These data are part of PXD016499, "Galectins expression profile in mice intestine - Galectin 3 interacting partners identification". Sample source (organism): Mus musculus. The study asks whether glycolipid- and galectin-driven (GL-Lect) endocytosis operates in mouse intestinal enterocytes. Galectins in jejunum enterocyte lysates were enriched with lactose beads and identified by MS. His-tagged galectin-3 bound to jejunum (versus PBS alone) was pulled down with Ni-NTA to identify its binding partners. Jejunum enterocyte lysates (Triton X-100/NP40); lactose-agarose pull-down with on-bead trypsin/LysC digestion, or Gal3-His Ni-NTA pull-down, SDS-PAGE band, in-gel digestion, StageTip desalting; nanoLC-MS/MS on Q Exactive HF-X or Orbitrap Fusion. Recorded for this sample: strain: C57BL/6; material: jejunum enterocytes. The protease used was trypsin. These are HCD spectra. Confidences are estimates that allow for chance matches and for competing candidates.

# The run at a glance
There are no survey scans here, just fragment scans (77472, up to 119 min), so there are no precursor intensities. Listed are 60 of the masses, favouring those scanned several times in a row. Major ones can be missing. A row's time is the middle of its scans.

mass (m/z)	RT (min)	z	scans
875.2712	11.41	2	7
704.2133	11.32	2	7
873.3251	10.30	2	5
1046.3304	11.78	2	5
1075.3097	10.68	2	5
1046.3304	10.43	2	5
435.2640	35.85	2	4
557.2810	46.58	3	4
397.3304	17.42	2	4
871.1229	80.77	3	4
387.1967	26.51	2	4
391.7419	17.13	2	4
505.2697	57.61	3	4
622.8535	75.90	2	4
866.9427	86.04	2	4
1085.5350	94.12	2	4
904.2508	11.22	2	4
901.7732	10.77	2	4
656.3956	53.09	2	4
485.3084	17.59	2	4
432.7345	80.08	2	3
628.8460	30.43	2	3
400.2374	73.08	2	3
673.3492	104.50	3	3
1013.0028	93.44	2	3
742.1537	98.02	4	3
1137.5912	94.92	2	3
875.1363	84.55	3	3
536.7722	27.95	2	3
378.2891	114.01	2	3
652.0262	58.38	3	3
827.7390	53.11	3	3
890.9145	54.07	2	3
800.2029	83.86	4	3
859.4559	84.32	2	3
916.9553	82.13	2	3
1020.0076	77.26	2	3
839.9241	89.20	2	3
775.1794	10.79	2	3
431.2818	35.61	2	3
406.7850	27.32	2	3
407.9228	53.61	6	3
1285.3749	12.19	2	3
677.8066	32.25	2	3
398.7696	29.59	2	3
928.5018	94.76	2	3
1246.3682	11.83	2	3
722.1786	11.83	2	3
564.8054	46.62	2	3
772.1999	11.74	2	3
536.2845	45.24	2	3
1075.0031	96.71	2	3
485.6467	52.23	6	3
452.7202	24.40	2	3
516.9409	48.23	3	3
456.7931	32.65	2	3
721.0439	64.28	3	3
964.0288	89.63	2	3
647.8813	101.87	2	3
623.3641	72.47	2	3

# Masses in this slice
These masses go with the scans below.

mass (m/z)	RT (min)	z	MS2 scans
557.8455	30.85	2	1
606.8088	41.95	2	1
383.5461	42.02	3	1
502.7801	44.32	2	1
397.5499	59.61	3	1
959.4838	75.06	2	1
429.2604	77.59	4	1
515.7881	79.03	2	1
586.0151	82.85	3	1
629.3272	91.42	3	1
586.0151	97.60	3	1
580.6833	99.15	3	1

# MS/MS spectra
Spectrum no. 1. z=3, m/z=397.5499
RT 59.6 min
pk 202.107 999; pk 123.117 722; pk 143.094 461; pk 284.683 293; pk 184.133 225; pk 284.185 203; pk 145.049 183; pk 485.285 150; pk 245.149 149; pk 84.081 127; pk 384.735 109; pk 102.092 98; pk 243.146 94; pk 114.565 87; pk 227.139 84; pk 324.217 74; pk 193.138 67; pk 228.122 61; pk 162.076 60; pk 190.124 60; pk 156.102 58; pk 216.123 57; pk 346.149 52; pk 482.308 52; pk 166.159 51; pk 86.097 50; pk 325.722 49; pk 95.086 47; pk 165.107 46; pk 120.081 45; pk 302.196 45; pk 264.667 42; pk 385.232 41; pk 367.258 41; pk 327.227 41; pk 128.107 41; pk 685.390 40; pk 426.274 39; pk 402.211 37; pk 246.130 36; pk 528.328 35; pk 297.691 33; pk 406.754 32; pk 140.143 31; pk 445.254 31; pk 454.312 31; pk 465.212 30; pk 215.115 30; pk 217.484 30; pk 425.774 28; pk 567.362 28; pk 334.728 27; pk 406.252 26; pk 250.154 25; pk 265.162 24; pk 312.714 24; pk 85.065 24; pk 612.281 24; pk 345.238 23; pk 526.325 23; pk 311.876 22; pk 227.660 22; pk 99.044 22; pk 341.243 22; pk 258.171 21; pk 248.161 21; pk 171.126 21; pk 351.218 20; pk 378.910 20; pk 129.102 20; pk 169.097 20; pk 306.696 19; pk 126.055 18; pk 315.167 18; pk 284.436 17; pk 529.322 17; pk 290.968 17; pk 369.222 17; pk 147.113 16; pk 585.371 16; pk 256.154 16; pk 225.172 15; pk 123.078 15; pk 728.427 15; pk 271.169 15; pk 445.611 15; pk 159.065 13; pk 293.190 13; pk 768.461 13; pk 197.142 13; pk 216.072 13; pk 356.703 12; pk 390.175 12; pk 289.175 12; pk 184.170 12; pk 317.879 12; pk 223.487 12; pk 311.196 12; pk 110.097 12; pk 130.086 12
Peak assignments: 147.113 y1, 248.161 y2, 465.212 y4, 612.281 y5, 156.102 b1, 369.222 b3, 482.308 b4, 129.102 y1-H2O, 130.086 y1-NH3, 128.107 a1, 454.312 a4, 84.081 imm K-NH3, 86.097 imm L/I, 120.081 imm F
Candidate: [Acetyl]-LRGLPFGC[Carbamidomethyl]TK (0.35) / none of these (0.65)

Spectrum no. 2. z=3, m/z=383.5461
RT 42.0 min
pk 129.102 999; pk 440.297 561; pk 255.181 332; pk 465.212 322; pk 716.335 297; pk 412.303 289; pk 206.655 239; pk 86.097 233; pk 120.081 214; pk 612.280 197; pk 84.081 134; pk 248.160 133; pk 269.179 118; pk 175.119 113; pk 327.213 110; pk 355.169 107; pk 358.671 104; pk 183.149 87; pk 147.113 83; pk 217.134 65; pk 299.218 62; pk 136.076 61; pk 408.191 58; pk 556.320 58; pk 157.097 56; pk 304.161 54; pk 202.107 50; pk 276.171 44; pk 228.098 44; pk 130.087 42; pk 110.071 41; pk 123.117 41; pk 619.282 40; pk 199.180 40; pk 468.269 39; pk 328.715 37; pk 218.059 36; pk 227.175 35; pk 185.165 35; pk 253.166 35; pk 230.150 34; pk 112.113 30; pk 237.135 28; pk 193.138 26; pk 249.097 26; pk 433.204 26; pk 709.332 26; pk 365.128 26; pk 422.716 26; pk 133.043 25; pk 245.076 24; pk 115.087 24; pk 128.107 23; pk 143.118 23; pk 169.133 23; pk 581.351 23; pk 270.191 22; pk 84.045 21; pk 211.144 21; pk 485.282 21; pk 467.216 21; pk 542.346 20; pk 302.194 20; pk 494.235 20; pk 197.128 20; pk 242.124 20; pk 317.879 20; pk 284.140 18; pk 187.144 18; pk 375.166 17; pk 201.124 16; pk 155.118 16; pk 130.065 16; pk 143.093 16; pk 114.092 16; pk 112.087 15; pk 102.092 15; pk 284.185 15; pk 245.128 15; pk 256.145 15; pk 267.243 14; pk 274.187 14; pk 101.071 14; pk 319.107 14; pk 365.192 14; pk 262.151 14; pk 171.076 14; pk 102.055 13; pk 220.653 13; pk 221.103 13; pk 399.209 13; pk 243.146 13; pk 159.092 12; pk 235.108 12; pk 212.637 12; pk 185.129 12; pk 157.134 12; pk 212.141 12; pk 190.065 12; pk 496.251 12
Peak assignments: 147.113 y1, 248.160 y2, 408.191 y3, 465.212 y4, 612.280 y5, 709.332 y6, 355.169 y6^2+, 270.191 b2, 327.213 b3, 440.297 b4, 220.653 b4^2+, 269.179 b5^2+, 129.102 y1-H2O, 130.087 y1-NH3, 230.150 y2-H2O, 253.166 b2-NH3, 212.141 b4-NH3^2+, 299.218 a3, 412.303 a4, 319.107 int GC[Carbamidomethyl]T, 365.128 int FGC[Carbamidomethyl], 84.081 imm K-NH3, 86.097 imm L/I, 112.087 imm R-NH3, 120.081 imm F, 133.043 imm C(cam)
Candidate: LRGLPFGC[Carbamidomethyl]TK (0.99)
Likely co-fragmented peptide: VHQEIDEVIGHVR (4+, m/z 383.46): 175.119 y1, 237.135 b2, 274.187 y2, 365.192 b3, 468.269 y4, 494.235 b4, 581.351 y5

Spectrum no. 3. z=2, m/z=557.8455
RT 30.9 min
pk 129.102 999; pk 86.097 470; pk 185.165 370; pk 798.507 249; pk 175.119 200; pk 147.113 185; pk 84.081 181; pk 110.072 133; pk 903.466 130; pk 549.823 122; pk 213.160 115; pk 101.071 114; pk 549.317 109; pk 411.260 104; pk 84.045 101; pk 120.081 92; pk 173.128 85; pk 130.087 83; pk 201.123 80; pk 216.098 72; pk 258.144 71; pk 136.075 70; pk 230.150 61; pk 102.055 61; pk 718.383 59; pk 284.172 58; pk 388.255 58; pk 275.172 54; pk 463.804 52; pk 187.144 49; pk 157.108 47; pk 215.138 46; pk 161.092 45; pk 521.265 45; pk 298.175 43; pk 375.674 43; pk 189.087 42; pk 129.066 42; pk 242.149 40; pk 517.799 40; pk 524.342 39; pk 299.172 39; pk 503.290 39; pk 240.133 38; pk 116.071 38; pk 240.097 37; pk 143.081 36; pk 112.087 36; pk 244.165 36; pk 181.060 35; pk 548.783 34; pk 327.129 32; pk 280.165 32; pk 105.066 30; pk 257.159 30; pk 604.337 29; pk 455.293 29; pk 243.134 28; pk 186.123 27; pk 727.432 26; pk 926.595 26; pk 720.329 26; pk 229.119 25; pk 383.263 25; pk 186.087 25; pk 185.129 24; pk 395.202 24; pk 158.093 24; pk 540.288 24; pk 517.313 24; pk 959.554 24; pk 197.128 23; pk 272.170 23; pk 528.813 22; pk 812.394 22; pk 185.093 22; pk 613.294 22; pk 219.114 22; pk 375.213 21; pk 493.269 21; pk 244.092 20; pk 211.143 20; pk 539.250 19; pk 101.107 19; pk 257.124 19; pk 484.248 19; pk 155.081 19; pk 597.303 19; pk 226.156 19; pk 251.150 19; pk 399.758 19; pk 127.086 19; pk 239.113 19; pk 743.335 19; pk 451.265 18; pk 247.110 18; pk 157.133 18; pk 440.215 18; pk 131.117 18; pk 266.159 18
Peak assignments: 147.113 y1, 275.172 y2, 388.255 y3, 798.507 y7, 399.758 y7^2+, 926.595 y8, 463.804 y8^2+, 189.087 b2, 727.432 b7, 129.102 y1-H2O, 130.087 y1-NH3, 257.159 y2-H2O, 258.144 y2-NH3, 455.293 y8-NH3^2+, 299.172 b3-H2O, 161.092 a2, 280.165 int PSL-H2O, 298.175 int PSL, 411.260 int PSLL, 524.342 int PSLLI, 84.045 imm Q-NH3, 84.081 imm K-NH3, 86.097 imm L/I, 101.071 imm Q, 101.107 imm K
Candidate: STKPSLLIQK (0.98)

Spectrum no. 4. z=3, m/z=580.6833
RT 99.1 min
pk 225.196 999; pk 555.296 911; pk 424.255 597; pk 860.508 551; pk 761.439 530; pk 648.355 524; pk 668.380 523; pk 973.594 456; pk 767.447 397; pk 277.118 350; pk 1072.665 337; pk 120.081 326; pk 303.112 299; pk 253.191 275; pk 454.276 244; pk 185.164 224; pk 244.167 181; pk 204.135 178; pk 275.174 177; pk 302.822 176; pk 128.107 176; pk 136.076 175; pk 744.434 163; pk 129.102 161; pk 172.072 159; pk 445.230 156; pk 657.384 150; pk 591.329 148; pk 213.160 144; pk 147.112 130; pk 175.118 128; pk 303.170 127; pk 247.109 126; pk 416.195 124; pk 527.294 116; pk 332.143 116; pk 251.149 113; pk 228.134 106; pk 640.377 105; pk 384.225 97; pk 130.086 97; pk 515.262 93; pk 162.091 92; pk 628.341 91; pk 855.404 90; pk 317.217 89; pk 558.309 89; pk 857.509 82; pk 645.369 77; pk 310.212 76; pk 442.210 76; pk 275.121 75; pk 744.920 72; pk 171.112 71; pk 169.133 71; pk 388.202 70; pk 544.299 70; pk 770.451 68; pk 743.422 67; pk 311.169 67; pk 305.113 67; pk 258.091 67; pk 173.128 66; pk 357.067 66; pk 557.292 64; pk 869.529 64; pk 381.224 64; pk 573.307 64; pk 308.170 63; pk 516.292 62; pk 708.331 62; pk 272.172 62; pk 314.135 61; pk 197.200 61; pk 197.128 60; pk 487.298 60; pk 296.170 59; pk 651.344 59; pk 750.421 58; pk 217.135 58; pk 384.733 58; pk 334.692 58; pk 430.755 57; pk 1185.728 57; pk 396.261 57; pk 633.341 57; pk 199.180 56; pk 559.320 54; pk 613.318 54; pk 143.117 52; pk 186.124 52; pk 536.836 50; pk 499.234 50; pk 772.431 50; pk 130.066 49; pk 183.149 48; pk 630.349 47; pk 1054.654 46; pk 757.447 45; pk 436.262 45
Peak assignments: 147.112 y1, 204.135 y2, 317.217 y3, 454.276 y4, 591.329 y5, 296.170 y5^2+, 648.355 y6, 761.439 y7, 381.224 y7^2+, 860.508 y8, 430.755 y8^2+, 973.594 y9, 487.298 y9^2+, 1072.665 y10, 536.836 y10^2+, 744.434 y14^2+, 253.191 b2, 310.212 b3, 424.255 b4, 555.296 b5, 668.380 b6, 767.447 b7, 129.102 y1-H2O, 130.086 y1-NH3, 186.124 y2-H2O, 750.421 b7-NH3, 225.196 a2, 396.261 a4, 143.117 int LG-CO, 171.112 int LG, 172.072 int GN, 185.164 int IV-CO, 213.160 int IV, 251.149 int HL, 303.112 int GNM, 308.170 int LGH, 332.143 int GHH, 416.195 int LGNM, 445.230 int LGHH
Candidate: [Delta:H(2)C(2)]-LLGNMIVIVLGHHLGK (0.85) / none of these (0.15)

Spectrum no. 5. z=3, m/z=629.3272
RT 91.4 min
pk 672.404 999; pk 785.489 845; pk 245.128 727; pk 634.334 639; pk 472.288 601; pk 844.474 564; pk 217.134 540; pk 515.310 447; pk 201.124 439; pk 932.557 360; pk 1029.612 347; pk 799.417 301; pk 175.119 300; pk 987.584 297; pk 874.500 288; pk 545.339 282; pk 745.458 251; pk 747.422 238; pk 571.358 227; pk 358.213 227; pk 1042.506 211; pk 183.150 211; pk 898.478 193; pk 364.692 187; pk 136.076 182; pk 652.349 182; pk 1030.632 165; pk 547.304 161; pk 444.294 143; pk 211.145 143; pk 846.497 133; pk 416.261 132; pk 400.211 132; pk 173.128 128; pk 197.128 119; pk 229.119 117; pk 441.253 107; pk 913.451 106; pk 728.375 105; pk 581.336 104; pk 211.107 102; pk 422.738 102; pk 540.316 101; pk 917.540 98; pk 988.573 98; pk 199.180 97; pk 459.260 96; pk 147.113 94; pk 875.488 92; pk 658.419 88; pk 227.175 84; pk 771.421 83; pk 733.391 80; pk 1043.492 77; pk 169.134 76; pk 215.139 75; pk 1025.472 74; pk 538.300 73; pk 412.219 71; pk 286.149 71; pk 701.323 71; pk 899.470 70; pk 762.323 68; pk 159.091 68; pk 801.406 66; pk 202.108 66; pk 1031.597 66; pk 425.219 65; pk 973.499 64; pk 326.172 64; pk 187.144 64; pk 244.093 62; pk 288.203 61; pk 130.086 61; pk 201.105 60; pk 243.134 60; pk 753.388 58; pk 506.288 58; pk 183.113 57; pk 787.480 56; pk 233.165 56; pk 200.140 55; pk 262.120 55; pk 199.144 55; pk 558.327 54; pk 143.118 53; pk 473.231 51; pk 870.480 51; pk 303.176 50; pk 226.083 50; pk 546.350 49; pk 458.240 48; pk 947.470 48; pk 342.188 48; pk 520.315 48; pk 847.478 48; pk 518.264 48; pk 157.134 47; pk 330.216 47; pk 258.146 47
Peak assignments: 175.119 y1, 303.176 y2, 416.261 y3, 547.304 y4, 634.334 y5, 747.422 y6, 844.474 y7, 422.738 y7^2+, 973.499 y8, 211.145 b2, 342.188 b3, 538.300 b5, 652.349 b6, 799.417 b7, 913.451 b8, 1042.506 b9, 286.149 y2-NH3, 1025.472 b9-NH3, 183.150 a2, 771.421 a7, 425.219 int PMPV, 458.240 int PVNF, 701.323 int PVNFNE
Candidate: IPMPVNFNEPLSMLQR (0.99)

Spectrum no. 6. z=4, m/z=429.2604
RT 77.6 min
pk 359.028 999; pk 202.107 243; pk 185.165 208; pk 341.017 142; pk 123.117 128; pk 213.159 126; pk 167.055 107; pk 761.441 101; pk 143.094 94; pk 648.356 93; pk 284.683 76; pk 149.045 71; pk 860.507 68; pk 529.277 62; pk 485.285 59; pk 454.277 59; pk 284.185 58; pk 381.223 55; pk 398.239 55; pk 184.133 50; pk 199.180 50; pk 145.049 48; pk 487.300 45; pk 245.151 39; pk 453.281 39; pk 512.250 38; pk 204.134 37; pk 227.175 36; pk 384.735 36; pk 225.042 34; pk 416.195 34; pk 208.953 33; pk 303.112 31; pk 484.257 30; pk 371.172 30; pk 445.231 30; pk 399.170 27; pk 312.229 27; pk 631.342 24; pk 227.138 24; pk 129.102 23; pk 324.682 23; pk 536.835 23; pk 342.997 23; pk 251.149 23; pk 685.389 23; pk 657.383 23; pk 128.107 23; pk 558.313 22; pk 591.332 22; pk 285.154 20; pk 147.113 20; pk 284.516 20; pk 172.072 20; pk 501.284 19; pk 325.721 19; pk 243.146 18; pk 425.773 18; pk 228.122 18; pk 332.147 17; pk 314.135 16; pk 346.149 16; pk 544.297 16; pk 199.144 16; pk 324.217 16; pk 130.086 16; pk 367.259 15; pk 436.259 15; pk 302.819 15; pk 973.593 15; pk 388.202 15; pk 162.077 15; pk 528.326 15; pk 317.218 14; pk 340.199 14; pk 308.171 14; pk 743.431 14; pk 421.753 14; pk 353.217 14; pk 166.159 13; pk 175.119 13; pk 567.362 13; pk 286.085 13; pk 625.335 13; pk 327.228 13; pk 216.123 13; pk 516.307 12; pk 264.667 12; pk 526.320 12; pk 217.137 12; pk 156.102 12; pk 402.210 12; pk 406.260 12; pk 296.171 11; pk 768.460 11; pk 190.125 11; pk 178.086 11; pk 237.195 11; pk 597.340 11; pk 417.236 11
Relative to scan 4, this peptide measures about 26.02 Da lighter. Recurring here: that scan's y5^2+, y6, y7, y7^2+, y8, y9, y9^2+ and y10^2+. Shifted by that mass: that scan's b2 to 227.175, b4 to 398.239, b5 to 529.277.
Peak assignments: 147.113 y1, 204.134 y2, 317.218 y3, 454.277 y4, 591.332 y5, 296.171 y5^2+, 648.356 y6, 324.682 y6^2+, 761.441 y7, 381.223 y7^2+, 860.507 y8, 973.593 y9, 487.300 y9^2+, 536.835 y10^2+, 227.175 b2, 398.239 b4, 529.277 b5, 129.102 y1-H2O, 130.086 y1-NH3, 512.250 b5-NH3, 625.335 b6-NH3, 199.180 a2, 501.284 a5
Candidate: LLGNMIVIVLGHHLGK (0.99)

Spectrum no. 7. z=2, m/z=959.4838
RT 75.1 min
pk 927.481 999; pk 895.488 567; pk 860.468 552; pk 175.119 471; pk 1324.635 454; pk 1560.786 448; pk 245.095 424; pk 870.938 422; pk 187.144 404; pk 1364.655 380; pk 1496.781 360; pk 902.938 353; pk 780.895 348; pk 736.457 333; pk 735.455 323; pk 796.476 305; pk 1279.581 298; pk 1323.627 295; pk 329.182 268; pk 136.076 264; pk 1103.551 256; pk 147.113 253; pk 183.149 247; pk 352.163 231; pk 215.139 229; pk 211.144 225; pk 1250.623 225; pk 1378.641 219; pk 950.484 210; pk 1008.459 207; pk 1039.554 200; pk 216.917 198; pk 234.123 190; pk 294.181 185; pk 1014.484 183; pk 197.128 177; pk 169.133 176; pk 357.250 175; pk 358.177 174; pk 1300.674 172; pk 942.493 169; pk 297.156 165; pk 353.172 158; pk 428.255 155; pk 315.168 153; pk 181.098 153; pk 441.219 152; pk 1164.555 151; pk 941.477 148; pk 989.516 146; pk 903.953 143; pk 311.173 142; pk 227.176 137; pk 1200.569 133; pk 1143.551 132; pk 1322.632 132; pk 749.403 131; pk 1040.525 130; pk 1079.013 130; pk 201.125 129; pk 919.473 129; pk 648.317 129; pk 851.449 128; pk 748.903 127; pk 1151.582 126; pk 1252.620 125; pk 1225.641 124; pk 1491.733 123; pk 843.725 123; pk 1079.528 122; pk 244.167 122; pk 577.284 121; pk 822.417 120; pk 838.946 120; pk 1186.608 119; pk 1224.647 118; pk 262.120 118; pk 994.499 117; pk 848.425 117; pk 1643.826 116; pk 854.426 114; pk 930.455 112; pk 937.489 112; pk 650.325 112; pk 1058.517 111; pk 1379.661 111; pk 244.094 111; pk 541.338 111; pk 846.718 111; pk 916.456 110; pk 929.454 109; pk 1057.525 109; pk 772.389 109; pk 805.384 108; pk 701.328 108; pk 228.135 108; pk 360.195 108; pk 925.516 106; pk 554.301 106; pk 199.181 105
Peak assignments: 175.119 y1, 650.325 y5, 860.468 y7, 989.516 y8, 1103.551 y9, 1250.623 y10, 1364.655 y11, 1560.786 y13, 780.895 y13^2+, 854.426 y14^2+, 902.938 y15^2+, 211.144 b2, 358.177 b3, 554.301 b5, 929.454 b8, 925.516 y8-CH4SO, 1039.554 y9-CH4SO, 1496.781 y13-CH4SO, 772.389 y13-NH3^2+, 1643.826 y14-CH4SO, 822.417 y14-CH4SO^2+, 870.938 y15-CH4SO^2+, 294.181 b3-CH4SO, 994.499 b9-CH4SO, 183.149 a2, 927.481 precursor-CH4SO^2+, 950.484 precursor-H2O^2+, 311.173 int PVN, 441.219 int PM[Oxidation]PV, 701.328 int PVNFNE, 930.455 b8 iso1
Candidate: IPM[Oxidation]PVNFNEPLSM[Oxidation]LQR (0.99)

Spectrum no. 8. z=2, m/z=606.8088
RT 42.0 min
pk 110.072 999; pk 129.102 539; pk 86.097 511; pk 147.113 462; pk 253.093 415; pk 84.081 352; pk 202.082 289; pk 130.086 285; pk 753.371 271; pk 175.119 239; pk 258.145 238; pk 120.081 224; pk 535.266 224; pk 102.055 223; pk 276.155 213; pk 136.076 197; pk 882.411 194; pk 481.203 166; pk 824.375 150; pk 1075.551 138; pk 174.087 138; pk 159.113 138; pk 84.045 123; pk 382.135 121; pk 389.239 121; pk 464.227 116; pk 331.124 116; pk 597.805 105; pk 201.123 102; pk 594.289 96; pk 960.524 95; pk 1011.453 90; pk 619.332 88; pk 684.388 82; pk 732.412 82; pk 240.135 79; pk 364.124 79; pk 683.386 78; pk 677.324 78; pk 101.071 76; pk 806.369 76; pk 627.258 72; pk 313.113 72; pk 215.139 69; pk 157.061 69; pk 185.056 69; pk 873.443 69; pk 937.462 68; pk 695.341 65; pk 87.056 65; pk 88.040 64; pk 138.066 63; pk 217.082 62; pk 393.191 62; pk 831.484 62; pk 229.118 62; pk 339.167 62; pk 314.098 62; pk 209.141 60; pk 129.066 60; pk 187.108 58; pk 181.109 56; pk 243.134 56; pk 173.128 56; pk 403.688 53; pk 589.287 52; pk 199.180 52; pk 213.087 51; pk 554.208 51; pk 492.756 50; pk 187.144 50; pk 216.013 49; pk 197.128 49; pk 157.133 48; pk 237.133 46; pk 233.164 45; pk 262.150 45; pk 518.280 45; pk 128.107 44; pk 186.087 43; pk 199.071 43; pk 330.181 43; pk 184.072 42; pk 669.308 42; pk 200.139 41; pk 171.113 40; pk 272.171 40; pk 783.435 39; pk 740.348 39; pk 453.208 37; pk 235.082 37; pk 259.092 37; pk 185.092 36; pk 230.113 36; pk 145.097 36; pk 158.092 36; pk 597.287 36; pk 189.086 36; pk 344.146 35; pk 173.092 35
Peak assignments: 147.113 y1, 276.155 y2, 389.239 y3, 518.280 y4, 619.332 y5, 732.412 y6, 831.484 y7, 960.524 y8, 1075.551 y9, 253.093 b2, 382.135 b3, 481.203 b4, 594.289 b5, 695.341 b6, 824.375 b7, 937.462 b8, 129.102 y1-H2O, 130.086 y1-NH3, 258.145 y2-H2O, 235.082 b2-H2O, 364.124 b3-H2O, 677.324 b6-H2O, 339.167 b6-H2O^2+, 806.369 b7-H2O, 403.688 b7-H2O^2+, 453.208 a4, 597.805 precursor-H2O^2+, 187.144 int LT-CO, 197.128 int LT-H2O, 201.123 int EV-CO, 215.139 int LT, 229.118 int EV, 243.134 int EL, 344.146 int DEV, 84.045 imm E-H2O, 84.081 imm K-NH3, 86.097 imm L/I, 88.040 imm D, 102.055 imm E, 110.072 imm H
Candidate: HDEVLTELEK (0.99)
Likely co-fragmented peptide: NSEEFAAAMSR (2+, m/z 606.77): 175.119 y1, 202.082 b2, 262.150 y2, 331.124 b3, 393.191 y3, 464.227 y4, 535.266 y5, 753.371 y7, 882.411 y8, 1011.453 y9

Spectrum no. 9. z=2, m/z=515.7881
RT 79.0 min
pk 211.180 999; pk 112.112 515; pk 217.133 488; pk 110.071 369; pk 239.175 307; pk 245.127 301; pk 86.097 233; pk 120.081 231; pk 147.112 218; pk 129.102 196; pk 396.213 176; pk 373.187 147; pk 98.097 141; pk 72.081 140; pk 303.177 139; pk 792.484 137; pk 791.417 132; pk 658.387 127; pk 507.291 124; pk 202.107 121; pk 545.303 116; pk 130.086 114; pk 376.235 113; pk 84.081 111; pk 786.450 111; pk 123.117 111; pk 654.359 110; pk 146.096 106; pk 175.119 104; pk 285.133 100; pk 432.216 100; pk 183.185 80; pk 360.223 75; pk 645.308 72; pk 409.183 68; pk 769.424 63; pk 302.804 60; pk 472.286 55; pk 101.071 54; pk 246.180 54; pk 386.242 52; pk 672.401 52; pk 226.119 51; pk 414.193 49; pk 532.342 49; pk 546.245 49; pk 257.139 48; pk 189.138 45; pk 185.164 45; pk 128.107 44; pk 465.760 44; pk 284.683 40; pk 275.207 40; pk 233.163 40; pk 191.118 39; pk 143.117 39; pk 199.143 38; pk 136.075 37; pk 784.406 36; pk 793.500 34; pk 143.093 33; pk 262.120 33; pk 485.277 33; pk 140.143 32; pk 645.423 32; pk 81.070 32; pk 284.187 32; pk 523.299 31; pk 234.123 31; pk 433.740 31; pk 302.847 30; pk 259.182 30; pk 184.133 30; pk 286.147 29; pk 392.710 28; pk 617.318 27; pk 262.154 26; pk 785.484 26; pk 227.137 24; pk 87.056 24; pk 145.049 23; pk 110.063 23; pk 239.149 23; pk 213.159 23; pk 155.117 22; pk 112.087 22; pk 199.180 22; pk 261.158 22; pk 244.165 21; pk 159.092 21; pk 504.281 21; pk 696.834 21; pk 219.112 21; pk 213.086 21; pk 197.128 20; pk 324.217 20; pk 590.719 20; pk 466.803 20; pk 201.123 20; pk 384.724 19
Peak assignments: 175.119 y1, 303.177 y2, 432.216 y3, 545.303 y4, 658.387 y5, 786.450 y6, 245.127 b2, 373.187 b3, 286.147 y2-NH3, 769.424 y6-NH3, 384.724 y6-H2O^2+, 146.096 a1, 217.133 a2, 86.097 imm L/I, 101.071 imm Q, 112.087 imm R-NH3, 120.081 imm F
Candidate: [Delta:H(2)C(2)]-FAQLIEQR (0.85) / none of these (0.15)

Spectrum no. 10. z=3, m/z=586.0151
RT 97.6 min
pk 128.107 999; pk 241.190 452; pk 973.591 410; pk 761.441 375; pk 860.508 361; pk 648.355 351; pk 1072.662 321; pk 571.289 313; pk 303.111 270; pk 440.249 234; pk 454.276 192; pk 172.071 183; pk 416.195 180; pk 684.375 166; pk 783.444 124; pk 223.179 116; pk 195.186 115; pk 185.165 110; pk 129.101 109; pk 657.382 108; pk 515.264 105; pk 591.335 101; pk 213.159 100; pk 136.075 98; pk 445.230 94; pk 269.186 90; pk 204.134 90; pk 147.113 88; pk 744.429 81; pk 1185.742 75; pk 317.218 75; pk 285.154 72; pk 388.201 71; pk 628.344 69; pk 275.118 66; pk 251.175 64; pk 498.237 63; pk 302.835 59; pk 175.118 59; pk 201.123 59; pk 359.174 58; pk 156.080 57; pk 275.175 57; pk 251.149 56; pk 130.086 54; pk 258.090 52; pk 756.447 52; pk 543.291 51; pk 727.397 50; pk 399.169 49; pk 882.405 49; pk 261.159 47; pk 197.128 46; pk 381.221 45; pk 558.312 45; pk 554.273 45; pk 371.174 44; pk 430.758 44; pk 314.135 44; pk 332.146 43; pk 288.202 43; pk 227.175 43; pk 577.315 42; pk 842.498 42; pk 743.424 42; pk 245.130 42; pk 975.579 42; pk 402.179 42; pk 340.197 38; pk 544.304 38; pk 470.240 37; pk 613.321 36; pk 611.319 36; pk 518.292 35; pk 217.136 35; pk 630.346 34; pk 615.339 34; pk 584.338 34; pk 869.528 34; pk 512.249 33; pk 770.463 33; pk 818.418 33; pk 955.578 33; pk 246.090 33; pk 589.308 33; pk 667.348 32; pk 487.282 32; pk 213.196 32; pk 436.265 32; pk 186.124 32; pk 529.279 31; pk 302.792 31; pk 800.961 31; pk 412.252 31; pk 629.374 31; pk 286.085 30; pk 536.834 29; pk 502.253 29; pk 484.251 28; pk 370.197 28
Against scan 6, this peptide measures about 42.01 Da heavier. The peaks in common include scan 6's y4, y5, y6, y7, y7^2+, y8, y9 and y10^2+. Shifted by that mass: that scan's b2 to 269.186, b4 to 440.249, b5 to 571.289.
Peak assignments: 147.113 y1, 204.134 y2, 317.218 y3, 454.276 y4, 591.335 y5, 648.355 y6, 761.441 y7, 381.221 y7^2+, 860.508 y8, 430.758 y8^2+, 973.591 y9, 1072.662 y10, 536.834 y10^2+, 1185.742 y11, 744.429 y14^2+, 269.186 b2, 440.249 b4, 571.289 b5, 684.375 b6, 783.444 b7, 129.101 y1-H2O, 130.086 y1-NH3, 186.124 y2-H2O, 436.265 y4-H2O, 251.175 b2-H2O, 667.348 b6-NH3, 128.107 a1, 241.190 a2, 412.252 a4, 543.291 a5, 172.071 int GN, 185.165 int IV-CO, 213.159 int IV, 217.136 int MI-CO, 245.130 int MI, 246.090 int NM, 251.149 int HL, 285.154 int LGN, 303.111 int GNM, 332.146 int GHH, 359.174 int NMI, 416.195 int LGNM, 445.230 int LGHH
Candidate: [Acetyl]-LLGNMIVIVLGHHLGK (0.85) / none of these (0.15)

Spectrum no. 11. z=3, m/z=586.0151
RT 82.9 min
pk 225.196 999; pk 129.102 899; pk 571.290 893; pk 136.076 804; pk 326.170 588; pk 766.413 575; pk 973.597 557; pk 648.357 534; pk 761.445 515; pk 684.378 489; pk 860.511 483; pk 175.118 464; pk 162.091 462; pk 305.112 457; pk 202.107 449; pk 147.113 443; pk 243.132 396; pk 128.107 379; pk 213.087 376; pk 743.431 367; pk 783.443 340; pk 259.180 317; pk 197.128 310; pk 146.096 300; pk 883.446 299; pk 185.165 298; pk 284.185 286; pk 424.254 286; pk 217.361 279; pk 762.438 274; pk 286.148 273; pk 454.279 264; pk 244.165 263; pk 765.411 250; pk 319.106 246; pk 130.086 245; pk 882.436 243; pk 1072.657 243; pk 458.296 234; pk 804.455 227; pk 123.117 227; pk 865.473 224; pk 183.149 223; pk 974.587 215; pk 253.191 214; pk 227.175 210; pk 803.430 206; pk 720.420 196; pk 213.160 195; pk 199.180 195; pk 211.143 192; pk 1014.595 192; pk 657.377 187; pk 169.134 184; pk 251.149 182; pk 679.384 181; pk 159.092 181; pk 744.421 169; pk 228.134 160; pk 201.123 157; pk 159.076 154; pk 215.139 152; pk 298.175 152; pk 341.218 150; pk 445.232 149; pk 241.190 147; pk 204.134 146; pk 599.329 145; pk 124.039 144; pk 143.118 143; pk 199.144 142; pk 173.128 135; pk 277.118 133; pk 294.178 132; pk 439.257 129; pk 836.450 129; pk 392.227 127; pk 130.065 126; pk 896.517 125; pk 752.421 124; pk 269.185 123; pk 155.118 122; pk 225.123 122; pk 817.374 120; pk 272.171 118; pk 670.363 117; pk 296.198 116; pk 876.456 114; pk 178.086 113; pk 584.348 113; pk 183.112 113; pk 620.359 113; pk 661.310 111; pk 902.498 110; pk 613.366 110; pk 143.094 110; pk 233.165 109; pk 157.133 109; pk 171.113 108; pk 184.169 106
Relative to scan 4, this peptide measures about 16.00 Da heavier. Recurring here: that scan's y1, y2, y4, y6, y7, y8, y9 and y10. Moved by the same mass, divided by the ion's charge: that scan's b5 to 571.290, b6 to 684.378, b7 to 783.443, y14^2+ to 752.421.
Peak assignments: 147.113 y1, 204.134 y2, 454.279 y4, 648.357 y6, 761.445 y7, 860.511 y8, 973.597 y9, 1072.657 y10, 752.421 y14^2+, 253.191 b2, 424.254 b4, 571.290 b5, 684.378 b6, 783.443 b7, 896.517 b8, 720.420 b13^2+, 129.102 y1-H2O, 130.086 y1-NH3, 744.421 y7-NH3, 766.413 b7-NH3, 225.196 a2, 319.106 int GNM[Oxidation], 445.232 int LGHH
Candidate: [Delta:H(2)C(2)]-LLGNM[Oxidation]IVIVLGHHLGK (0.80) / none of these (0.20)

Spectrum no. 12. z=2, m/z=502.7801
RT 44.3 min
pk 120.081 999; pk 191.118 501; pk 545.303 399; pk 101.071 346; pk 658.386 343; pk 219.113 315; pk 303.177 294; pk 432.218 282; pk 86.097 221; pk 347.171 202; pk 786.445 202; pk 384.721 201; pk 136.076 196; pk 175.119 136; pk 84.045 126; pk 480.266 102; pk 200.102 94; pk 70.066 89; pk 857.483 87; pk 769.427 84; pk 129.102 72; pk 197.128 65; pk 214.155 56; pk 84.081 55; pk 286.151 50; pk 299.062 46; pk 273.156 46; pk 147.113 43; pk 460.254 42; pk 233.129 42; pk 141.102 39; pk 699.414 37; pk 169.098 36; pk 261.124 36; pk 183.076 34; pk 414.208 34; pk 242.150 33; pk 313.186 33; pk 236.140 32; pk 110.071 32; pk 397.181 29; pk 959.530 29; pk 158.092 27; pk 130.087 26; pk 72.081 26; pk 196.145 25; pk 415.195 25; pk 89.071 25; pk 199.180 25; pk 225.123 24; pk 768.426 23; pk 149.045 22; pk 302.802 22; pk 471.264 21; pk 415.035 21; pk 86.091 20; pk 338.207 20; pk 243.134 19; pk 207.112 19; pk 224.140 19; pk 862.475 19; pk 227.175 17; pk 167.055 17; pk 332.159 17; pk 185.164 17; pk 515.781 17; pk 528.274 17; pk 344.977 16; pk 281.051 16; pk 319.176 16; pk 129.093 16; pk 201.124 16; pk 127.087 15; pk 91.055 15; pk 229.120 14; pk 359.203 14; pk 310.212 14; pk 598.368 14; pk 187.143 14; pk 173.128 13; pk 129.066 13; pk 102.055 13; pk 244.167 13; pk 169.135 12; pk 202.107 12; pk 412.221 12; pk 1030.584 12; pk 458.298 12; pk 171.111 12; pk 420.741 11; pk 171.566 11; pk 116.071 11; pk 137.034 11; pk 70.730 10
Relative to scan 9, the neutral mass is about 26.02 Da lighter. The peaks in common include scan 9's y1, y2, y3, y4, y5 and y6. Moved by the same mass: scan 9's b2 to 219.113, b3 to 347.171.
Peak assignments: 175.119 y1, 303.177 y2, 432.218 y3, 545.303 y4, 273.156 y4^2+, 658.386 y5, 786.445 y6, 857.483 y7, 219.113 b2, 347.171 b3, 460.254 b4, 158.092 y1-NH3, 286.151 y2-NH3, 414.208 y3-H2O, 415.195 y3-NH3, 528.274 y4-NH3, 769.427 y6-NH3, 384.721 y6-H2O^2+, 191.118 a2, 319.176 a3, 199.180 int LI-CO, 200.102 int AQ, 214.155 int QL-CO, 225.123 int IE-H2O, 227.175 int LI, 242.150 int QL, 243.134 int IE, 313.186 int AQL, 84.045 imm E-H2O, 86.097 imm L/I, 101.071 imm Q, 102.055 imm E, 120.081 imm F
Candidate: FAQLIEQR (0.99)
Likely co-fragmented peptide: FAYPAPYTTRPPK (3+, m/z 503.60): 147.113 y1, 244.167 y2, 598.368 y5, 699.414 y6, 862.475 y7, 959.530 y8

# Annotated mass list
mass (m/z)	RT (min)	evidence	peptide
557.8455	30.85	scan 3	STKPSLLIQK
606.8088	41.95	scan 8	HDEVLTELEK
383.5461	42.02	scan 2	LRGLPFGC[Carbamidomethyl]TK
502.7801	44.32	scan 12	FAQLIEQR
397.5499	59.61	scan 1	[Acetyl]-LRGLPFGC[Carbamidomethyl]TK (only a guess)
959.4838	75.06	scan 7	IPM[Oxidation]PVNFNEPLSM[Oxidation]LQR
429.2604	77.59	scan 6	LLGNMIVIVLGHHLGK
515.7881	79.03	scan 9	[Delta:H(2)C(2)]-FAQLIEQR
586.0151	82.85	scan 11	[Delta:H(2)C(2)]-LLGNM[Oxidation]IVIVLGHHLGK (uncertain)
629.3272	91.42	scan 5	IPMPVNFNEPLSMLQR
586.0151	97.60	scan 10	[Acetyl]-LLGNMIVIVLGHHLGK
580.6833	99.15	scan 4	[Delta:H(2)C(2)]-LLGNMIVIVLGHHLGK